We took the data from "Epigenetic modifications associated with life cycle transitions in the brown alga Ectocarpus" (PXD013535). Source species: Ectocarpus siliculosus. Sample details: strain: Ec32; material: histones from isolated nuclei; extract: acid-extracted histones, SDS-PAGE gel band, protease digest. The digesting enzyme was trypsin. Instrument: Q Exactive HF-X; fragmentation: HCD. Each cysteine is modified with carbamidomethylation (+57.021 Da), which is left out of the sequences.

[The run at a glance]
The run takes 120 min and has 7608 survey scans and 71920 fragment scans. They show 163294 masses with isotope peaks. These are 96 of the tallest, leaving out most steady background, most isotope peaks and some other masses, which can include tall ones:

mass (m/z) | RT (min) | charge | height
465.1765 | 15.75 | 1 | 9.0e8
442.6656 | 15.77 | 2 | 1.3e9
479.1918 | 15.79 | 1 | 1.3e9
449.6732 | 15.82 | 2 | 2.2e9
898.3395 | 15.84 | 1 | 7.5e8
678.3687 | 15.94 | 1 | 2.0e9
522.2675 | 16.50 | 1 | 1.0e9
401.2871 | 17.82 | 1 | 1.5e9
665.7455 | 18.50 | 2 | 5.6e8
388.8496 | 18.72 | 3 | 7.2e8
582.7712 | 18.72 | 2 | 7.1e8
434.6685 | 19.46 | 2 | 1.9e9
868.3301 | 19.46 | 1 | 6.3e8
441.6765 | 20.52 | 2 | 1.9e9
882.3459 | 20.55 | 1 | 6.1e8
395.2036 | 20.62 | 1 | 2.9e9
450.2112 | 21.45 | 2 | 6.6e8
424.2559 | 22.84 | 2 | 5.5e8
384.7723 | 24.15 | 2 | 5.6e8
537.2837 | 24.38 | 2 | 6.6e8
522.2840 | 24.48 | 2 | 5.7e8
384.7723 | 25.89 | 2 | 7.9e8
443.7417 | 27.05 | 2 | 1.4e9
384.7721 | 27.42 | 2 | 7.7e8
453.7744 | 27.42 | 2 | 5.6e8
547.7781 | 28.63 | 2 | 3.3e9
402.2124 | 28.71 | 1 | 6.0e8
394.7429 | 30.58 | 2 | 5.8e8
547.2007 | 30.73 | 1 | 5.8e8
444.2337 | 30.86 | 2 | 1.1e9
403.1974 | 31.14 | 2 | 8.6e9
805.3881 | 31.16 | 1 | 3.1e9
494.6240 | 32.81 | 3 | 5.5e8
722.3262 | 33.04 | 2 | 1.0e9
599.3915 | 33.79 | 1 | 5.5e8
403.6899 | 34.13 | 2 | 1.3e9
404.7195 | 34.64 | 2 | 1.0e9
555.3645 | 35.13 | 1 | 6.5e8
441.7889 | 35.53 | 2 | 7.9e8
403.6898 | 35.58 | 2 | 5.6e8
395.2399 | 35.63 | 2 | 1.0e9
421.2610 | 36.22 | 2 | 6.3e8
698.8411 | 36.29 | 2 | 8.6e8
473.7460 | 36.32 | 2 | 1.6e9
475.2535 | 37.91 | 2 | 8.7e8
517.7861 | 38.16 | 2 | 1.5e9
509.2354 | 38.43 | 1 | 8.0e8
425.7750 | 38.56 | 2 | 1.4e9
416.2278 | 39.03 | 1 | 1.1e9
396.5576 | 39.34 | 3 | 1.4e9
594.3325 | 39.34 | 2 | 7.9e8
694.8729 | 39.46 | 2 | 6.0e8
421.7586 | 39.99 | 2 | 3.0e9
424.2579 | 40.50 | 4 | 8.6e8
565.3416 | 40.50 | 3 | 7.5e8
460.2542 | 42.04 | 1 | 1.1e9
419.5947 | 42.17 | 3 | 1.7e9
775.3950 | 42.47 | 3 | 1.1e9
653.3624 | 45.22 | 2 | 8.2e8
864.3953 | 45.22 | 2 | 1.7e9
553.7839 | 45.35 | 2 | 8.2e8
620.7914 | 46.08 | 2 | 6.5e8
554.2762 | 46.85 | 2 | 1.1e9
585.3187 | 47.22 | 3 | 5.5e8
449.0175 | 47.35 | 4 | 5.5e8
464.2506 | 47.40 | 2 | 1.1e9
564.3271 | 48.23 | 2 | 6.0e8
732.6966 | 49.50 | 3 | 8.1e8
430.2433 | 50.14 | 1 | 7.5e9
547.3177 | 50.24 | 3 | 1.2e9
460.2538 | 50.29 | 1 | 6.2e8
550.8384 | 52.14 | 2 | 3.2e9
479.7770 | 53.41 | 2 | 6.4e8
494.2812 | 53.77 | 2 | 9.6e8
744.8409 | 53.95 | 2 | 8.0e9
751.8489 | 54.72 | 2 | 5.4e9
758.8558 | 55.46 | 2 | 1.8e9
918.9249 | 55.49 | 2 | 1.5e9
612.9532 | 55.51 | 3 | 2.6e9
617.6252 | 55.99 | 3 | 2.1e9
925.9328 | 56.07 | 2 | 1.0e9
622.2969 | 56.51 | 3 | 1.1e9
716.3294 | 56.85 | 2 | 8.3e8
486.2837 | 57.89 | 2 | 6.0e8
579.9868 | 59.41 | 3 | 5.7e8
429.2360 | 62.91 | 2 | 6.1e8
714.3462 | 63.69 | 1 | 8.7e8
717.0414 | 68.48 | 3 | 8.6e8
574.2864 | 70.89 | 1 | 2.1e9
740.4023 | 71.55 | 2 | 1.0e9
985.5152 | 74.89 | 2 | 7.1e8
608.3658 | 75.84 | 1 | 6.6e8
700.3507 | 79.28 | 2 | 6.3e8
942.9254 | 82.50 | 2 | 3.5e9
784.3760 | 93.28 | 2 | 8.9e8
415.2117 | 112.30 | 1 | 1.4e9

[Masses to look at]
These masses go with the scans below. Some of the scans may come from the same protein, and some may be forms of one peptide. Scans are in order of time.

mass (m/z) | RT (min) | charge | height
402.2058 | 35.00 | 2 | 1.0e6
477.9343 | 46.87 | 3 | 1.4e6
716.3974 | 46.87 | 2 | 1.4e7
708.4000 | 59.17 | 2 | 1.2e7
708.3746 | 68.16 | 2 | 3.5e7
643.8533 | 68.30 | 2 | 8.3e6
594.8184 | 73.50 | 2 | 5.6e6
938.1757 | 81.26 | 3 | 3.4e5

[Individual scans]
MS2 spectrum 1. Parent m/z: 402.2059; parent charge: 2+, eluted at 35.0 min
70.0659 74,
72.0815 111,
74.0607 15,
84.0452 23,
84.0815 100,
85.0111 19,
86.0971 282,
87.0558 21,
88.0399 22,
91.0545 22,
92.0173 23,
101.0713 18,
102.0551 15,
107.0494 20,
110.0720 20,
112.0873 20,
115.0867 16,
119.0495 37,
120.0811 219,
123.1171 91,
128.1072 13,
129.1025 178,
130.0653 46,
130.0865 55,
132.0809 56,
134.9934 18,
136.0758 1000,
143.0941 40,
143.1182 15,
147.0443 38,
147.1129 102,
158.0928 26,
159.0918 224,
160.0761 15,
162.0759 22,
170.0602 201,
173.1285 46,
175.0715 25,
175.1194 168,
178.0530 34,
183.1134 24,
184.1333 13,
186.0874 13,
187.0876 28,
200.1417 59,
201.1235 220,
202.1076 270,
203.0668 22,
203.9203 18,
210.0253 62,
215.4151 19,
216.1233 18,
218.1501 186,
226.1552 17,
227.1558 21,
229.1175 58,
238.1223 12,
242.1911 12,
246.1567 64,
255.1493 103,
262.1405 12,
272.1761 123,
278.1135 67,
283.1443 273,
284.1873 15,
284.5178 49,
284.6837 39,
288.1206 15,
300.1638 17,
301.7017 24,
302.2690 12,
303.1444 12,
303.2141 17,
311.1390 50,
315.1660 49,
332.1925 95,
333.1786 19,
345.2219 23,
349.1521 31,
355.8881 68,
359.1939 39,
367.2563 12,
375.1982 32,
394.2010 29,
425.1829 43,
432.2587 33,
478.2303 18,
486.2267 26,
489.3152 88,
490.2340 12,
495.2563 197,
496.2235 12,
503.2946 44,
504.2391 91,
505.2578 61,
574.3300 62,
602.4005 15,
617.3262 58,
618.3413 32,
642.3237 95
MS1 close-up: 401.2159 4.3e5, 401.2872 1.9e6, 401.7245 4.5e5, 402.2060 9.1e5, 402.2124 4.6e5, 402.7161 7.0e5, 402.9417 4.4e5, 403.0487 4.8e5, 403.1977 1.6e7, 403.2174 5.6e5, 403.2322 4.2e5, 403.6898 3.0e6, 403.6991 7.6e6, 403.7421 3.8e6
Leading candidate: WINGDAK 0.80
Fragment assignments: 84.0815 = imm. K-NH3, 86.0971 = imm. L/I, 87.0558 = imm. N, 88.0399 = imm. D, 129.1025 = y1-H2O, 130.0865 = y1-NH3, 147.1129 = y1, 159.0918 = imm. W, 187.0876 = y4-NH3^2, 200.1417 = y2-H2O, 201.1235 = y2-NH3, 218.1501 = y2, 272.1761 = a2, 300.1638 = y6-H2O^2, 315.1660 = y3-H2O, 333.1786 = y3, 486.2267 = y5-H2O, 504.2391 = y5, 617.3262 = y6

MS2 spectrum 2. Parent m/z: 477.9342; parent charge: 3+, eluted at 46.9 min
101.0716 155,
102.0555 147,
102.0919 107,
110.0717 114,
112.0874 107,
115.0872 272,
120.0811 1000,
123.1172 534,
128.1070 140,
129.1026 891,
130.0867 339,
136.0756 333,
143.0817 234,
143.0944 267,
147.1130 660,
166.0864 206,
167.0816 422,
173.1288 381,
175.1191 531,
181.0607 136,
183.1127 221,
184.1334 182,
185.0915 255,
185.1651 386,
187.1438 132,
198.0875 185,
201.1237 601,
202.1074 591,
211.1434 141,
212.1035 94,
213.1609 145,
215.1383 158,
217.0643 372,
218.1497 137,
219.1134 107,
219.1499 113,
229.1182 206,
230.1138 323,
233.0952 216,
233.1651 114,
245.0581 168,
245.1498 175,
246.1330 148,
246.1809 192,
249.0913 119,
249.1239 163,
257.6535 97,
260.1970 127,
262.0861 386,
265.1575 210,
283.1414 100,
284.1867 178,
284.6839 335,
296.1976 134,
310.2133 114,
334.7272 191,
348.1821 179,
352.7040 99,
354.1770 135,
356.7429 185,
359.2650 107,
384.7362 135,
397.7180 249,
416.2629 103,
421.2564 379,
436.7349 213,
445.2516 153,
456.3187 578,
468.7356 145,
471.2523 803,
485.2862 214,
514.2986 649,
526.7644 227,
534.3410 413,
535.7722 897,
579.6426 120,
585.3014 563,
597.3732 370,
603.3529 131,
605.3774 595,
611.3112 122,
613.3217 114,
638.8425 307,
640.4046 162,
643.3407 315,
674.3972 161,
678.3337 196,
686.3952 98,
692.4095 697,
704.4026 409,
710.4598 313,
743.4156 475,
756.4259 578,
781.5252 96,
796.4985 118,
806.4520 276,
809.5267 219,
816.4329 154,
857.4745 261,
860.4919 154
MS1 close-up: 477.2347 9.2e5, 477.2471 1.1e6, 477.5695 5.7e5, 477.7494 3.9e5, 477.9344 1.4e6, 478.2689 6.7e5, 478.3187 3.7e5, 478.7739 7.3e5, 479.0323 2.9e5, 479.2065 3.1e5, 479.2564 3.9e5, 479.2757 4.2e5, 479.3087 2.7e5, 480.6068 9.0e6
Leading candidate: AATQVTGVTM(+15.99)PLVK 0.99
Fragment assignments: 101.0716 = imm. Q, 115.0872 = a2, 129.1026 = y1-H2O, 130.0867 = y1-NH3, 143.0817 = b2, 147.1130 = y1, 246.1809 = y2, 352.7040 = y6^2, 354.1770 = b4-H2O, 359.2650 = y3, 456.3187 = y4, 471.2523 = b5, 603.3529 = y5, 611.3112 = b7-H2O, 640.4046 = y6-CH4SO, 686.3952 = y6-H2O, 704.4026 = y6, 796.4985 = y8-CH4SO, 860.4919 = y8

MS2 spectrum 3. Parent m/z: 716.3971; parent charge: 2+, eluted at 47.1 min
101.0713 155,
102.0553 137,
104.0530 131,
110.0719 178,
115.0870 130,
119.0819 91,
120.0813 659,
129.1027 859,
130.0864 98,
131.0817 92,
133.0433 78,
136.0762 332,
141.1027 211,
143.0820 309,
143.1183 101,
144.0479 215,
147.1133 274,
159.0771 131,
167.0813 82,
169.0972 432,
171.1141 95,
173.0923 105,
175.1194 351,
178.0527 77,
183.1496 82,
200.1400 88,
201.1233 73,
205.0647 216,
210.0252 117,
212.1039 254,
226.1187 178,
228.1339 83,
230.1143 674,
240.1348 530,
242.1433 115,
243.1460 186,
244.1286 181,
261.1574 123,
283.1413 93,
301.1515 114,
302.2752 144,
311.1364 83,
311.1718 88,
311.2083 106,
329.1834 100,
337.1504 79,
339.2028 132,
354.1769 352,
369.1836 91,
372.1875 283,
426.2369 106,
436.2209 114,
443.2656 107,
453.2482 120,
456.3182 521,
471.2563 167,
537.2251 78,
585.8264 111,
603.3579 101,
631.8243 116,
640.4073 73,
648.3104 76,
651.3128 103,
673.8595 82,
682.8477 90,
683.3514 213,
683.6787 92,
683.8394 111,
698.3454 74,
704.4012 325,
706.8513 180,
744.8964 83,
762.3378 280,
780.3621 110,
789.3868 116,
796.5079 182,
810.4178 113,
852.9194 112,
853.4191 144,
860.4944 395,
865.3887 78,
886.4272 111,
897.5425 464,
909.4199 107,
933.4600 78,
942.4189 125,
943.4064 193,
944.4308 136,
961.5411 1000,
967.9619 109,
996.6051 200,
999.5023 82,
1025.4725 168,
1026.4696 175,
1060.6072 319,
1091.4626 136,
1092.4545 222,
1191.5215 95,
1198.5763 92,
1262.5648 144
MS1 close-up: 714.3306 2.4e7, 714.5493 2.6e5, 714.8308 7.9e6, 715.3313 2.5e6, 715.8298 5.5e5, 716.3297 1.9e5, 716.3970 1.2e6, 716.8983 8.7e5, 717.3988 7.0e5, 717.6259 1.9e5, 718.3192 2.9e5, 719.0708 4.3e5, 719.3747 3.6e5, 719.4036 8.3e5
Same neutral mass as scan 2, in a different charge state and at about the same time. Recurring here: scan 2's b2, b5, y1, y4, y5, y6 and y8.
Leading candidate: AATQVTGVTM(+15.99)PLVK 0.99
Fragment assignments: 101.0713 = imm. Q, 104.0530 = imm. M, 115.0870 = a2, 129.1027 = y1-H2O, 130.0864 = y1-NH3, 143.0820 = b2, 147.1133 = y1, 226.1187 = b3-H2O, 244.1286 = b3, 283.1413 = int(ATQ-H2O), 301.1515 = int(ATQ), 311.1718 = int(TQV-H2O), 329.1834 = int(TQV), 354.1769 = b4-H2O, 372.1875 = b4, 453.2482 = b5-H2O, 456.3182 = y4, 471.2563 = b5, 585.8264 = y11-H2O^2, 603.3579 = y5, 640.4073 = y6-CH4SO, 704.4012 = y6, 860.4944 = y8, 897.5425 = y9-CH4SO, 961.5411 = y9, 996.6051 = y10-CH4SO, 1060.6072 = y10

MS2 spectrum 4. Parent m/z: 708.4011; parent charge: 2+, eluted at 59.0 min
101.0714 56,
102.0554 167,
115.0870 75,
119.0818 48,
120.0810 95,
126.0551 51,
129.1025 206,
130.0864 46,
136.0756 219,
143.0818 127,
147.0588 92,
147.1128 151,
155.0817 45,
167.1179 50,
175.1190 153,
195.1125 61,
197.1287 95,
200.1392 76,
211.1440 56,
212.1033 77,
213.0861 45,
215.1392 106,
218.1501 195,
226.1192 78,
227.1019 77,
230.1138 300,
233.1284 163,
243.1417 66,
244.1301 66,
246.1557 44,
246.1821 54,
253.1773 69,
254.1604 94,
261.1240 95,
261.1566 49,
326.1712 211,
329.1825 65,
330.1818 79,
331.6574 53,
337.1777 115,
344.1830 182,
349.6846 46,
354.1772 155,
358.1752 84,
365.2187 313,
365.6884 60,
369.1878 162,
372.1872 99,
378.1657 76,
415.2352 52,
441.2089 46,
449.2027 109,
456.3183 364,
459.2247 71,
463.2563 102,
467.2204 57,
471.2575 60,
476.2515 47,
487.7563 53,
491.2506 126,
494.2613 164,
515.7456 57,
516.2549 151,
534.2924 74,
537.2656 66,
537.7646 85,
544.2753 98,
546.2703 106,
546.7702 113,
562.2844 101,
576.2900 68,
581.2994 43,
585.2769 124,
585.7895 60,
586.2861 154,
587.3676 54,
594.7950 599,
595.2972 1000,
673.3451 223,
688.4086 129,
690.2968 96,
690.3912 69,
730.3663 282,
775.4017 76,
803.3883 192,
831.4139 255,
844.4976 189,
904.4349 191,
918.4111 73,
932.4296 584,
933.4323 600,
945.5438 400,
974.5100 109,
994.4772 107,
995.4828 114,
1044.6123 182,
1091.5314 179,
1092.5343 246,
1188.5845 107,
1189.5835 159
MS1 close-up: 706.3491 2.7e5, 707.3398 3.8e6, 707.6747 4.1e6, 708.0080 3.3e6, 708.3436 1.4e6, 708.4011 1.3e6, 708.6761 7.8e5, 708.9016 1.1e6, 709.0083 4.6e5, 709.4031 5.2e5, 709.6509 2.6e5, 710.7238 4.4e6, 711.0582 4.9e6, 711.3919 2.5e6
Compared with scan 3, this peptide measures about 15.99 Da lighter. Shared peaks include that scan's b2, b3, b4, b5, y1 and y4. Moved by the same mass: that scan's y6 to 688.4086, y8 to 844.4976, y9 to 945.5438, y10 to 1044.6123.
Leading candidate: AATQVTGVTMPLVK 0.99
Fragment assignments: 101.0714 = imm. Q, 115.0870 = a2, 129.1025 = y1-H2O, 130.0864 = y1-NH3, 143.0818 = b2, 147.1128 = y1, 226.1192 = b3-H2O, 244.1301 = b3, 246.1821 = y2, 354.1772 = b4-H2O, 372.1872 = b4, 456.3183 = y4, 471.2575 = b5, 688.4086 = y6, 844.4976 = y8, 945.5438 = y9, 1044.6123 = y10

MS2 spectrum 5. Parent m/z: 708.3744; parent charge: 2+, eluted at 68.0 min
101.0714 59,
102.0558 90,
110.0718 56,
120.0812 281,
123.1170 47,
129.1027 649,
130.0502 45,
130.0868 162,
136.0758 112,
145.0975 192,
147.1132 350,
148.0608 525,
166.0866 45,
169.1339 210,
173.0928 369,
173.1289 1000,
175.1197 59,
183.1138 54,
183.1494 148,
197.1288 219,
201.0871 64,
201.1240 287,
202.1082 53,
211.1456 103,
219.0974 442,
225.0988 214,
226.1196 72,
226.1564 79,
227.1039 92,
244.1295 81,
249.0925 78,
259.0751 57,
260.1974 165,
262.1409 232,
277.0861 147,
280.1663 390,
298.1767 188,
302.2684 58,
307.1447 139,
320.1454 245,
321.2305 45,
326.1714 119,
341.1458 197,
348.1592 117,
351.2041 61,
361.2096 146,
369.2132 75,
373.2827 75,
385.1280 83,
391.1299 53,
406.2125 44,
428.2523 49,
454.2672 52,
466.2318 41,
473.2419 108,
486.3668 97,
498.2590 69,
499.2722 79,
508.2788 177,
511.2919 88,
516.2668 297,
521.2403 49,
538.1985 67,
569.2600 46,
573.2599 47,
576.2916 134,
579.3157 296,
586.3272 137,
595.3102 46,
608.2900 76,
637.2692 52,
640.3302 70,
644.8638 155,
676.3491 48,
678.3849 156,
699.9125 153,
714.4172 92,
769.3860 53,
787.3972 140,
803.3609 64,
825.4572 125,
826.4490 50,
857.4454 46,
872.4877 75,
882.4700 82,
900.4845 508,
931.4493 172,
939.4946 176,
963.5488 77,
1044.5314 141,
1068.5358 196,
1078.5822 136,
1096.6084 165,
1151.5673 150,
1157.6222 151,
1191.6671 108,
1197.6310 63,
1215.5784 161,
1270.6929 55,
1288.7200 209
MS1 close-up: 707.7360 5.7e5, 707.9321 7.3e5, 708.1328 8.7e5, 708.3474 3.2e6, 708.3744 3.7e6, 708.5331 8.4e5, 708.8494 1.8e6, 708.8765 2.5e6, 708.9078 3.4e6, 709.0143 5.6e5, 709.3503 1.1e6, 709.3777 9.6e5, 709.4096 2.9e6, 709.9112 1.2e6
Leading candidate: ADKPVEFLPVTAE 0.99
Fragment assignments: 102.0558 = imm. E, 120.0812 = imm. F, 130.0502 = y1-H2O, 148.0608 = y1, 201.0871 = y2-H2O, 219.0974 = y2, 280.1663 = int(PVT-H2O), 298.1767 = int(PVT), 320.1454 = y3, 326.1714 = int(PVE), 369.2132 = int(PVTA), 454.2672 = int(KPVE), 473.2419 = int(PVEF), 498.2590 = y5-H2O, 499.2722 = b9^2, 511.2919 = b5, 516.2668 = y5, 586.3272 = int(PVEFL), 640.3302 = b6, 769.3860 = b7-H2O, 787.3972 = b7, 872.4877 = a8, 882.4700 = b8-H2O, 900.4845 = b8, 1096.6084 = b10

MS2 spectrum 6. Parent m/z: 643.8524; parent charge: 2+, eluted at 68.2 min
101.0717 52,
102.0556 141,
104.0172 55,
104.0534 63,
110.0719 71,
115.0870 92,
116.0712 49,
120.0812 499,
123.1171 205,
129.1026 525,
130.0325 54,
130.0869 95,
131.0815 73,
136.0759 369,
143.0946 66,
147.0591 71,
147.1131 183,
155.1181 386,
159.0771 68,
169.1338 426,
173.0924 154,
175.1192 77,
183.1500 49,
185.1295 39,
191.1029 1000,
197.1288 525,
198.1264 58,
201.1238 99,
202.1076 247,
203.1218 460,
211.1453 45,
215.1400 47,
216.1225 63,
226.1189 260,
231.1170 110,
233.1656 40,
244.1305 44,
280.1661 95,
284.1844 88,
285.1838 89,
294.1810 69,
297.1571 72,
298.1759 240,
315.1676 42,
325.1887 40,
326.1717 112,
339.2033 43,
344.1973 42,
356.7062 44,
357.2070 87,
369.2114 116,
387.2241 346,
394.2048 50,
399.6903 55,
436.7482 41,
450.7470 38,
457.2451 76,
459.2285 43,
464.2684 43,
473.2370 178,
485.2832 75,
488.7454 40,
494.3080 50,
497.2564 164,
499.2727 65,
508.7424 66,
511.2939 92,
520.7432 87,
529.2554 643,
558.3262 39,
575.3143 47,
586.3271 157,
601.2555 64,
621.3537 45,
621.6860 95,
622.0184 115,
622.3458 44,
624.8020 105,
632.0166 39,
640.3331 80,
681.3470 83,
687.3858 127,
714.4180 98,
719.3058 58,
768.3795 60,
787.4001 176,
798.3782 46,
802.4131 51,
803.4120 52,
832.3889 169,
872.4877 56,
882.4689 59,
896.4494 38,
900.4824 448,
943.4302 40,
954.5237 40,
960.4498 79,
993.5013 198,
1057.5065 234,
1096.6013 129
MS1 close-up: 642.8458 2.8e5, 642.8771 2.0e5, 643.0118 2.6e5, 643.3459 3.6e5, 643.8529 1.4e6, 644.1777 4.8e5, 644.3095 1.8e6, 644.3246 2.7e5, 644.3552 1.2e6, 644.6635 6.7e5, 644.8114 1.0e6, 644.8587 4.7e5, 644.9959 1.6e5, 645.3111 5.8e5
Compared with scan 5, the neutral mass is about 129.04 Da lighter. The peaks in common include scan 5's b5, b6, b7, b8, b9^2 and b10. Shifted by that mass: that scan's y3 to 191.1029 (y2 here), y5 to 387.2241 (y4 here).
Leading candidate: ADKPVEFLPVTA 0.99
Fragment assignments: 102.0556 = imm. E, 120.0812 = imm. F, 159.0771 = a2, 173.0924 = y2-H2O, 191.1029 = y2, 280.1661 = int(PVT-H2O), 297.1571 = b3-H2O, 298.1759 = int(PVT), 315.1676 = b3, 326.1717 = int(PVE), 369.2114 = y4-H2O, 387.2241 = y4, 394.2048 = b7^2, 450.7470 = b8^2, 473.2370 = int(PVEF), 499.2727 = b9^2, 511.2939 = b5, 586.3271 = int(PVEFL), 640.3331 = b6, 787.4001 = b7, 872.4877 = a8, 882.4689 = b8-H2O, 900.4824 = b8, 954.5237 = y9-H2O, 1096.6013 = b10

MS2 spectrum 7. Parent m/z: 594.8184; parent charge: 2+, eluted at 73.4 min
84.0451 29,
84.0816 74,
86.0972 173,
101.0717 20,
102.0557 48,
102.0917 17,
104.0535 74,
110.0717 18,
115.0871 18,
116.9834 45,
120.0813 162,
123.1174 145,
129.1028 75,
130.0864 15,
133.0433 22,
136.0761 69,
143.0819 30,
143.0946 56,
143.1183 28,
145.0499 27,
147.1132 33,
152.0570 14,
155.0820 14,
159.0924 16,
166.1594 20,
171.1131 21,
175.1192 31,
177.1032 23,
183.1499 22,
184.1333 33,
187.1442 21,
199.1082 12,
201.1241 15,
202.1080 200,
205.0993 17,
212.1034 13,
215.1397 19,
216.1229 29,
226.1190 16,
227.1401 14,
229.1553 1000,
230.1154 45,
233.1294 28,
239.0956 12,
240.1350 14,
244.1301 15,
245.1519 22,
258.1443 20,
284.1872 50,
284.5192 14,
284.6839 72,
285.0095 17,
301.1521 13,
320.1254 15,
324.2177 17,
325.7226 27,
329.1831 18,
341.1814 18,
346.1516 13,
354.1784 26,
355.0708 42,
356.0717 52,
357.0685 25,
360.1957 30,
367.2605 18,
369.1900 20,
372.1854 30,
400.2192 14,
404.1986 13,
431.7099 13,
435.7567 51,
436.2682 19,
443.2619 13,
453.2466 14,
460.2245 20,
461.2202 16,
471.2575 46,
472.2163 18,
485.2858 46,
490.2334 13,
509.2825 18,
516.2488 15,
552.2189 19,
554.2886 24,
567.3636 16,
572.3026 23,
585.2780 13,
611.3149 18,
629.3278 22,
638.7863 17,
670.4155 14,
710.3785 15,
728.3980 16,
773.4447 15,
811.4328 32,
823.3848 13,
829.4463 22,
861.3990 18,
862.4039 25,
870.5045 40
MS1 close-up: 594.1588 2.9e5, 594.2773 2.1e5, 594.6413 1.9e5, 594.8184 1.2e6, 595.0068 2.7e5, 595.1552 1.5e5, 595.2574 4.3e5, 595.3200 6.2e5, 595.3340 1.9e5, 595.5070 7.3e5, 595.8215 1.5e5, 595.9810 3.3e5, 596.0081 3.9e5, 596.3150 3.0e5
Compared with scan 4, the neutral mass is about 227.17 Da lighter. Shared peaks include that scan's b2, b3, b4 and b5. Moved by the same mass: that scan's y4 to 229.1553 (y2 here).
Leading candidate: AATQVTGVTMPL 0.99
Fragment assignments: 84.0451 = imm. Q-NH3, 86.0972 = imm. L/I, 101.0717 = imm. Q, 104.0535 = imm. M, 115.0871 = a2, 143.0819 = b2, 201.1241 = int(VT), 212.1034 = int(TQ-H2O), 226.1190 = b3-H2O, 229.1553 = y2, 230.1154 = int(TQ), 240.1350 = int(VTG-H2O), 244.1301 = b3, 258.1443 = int(VTG), 301.1521 = int(ATQ), 329.1831 = int(TQV), 354.1784 = b4-H2O, 360.1957 = y3, 372.1854 = b4, 400.2192 = int(ATQV), 443.2619 = a5, 453.2466 = b5-H2O, 471.2575 = b5, 572.3026 = b6, 611.3149 = b7-H2O, 629.3278 = b7, 710.3785 = b8-H2O, 728.3980 = b8, 811.4328 = b9-H2O, 829.4463 = b9

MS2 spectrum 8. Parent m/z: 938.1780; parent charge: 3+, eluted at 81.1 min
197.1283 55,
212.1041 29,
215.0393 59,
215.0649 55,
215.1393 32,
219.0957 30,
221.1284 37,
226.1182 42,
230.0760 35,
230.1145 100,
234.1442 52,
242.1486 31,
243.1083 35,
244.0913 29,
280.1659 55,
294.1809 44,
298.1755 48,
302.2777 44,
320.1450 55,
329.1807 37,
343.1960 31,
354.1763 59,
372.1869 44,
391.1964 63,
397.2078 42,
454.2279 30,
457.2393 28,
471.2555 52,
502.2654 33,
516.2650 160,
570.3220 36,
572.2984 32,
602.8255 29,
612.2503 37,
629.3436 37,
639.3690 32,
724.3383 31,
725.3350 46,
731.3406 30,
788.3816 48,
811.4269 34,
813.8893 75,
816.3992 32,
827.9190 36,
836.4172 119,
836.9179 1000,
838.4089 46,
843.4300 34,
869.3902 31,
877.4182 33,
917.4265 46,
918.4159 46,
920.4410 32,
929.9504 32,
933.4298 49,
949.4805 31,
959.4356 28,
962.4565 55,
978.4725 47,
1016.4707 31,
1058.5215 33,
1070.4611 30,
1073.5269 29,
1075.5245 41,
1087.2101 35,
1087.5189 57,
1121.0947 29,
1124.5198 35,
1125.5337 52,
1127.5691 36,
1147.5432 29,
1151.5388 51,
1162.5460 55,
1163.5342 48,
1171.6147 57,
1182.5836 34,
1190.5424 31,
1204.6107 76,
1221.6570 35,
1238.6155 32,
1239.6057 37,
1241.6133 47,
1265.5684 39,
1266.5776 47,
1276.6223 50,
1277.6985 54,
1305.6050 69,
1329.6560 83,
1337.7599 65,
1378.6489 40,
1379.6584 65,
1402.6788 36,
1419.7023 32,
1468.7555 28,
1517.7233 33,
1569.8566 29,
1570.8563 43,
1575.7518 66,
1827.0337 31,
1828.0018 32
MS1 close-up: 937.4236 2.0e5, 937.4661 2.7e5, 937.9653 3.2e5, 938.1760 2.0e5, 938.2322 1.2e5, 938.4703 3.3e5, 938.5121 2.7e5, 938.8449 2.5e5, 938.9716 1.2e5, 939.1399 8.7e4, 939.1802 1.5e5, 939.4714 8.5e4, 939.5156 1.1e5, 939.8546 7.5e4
Relative to scan 5, this peptide measures about 1396.78 Da heavier. Shared peaks include scan 5's y2, y3 and y5.
Leading candidate: AATQVTGVTMPLVKADKPVEFLPVTAE 0.90
Fragment assignments: 219.0957 = y2, 226.1182 = b3-H2O, 320.1450 = y3, 354.1763 = b4-H2O, 372.1869 = b4, 454.2279 = b5-NH3, 471.2555 = b5, 516.2650 = y5, 572.2984 = b6, 629.3436 = y6, 811.4269 = b9-H2O, 1121.0947 = y21^2, 1171.6147 = y22^2

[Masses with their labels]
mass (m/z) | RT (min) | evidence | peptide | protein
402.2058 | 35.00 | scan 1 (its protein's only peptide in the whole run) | WINGDAK (uncertain) | Uncharacterized protein (D7FIW0), if the peptide is right (rests on one peptide)
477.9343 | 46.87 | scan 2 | AATQVTGVTM(+15.99)PLVK | 60S ribosomal protein L13 (D7G7K6)
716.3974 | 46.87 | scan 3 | AATQVTGVTM(+15.99)PLVK | 60S ribosomal protein L13 (D7G7K6)
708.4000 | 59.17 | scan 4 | AATQVTGVTMPLVK | 60S ribosomal protein L13 (D7G7K6)
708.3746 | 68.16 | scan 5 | ADKPVEFLPVTAE | 60S ribosomal protein L13 (D7G7K6)
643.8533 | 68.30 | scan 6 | ADKPVEFLPVTA | 60S ribosomal protein L13 (D7G7K6)
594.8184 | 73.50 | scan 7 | AATQVTGVTMPL | 60S ribosomal protein L13 (D7G7K6)
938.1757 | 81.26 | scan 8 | AATQVTGVTMPLVKADKPVEFLPVTAE | 60S ribosomal protein L13 (D7G7K6)

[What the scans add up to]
- Scans 2, 3, 4, 5, 6, 7 and 8: 5 peptides of 60S ribosomal protein L13 (Esi_0084_0036, D7G7K6). These scans cover residues 145-171 of its 204 residues.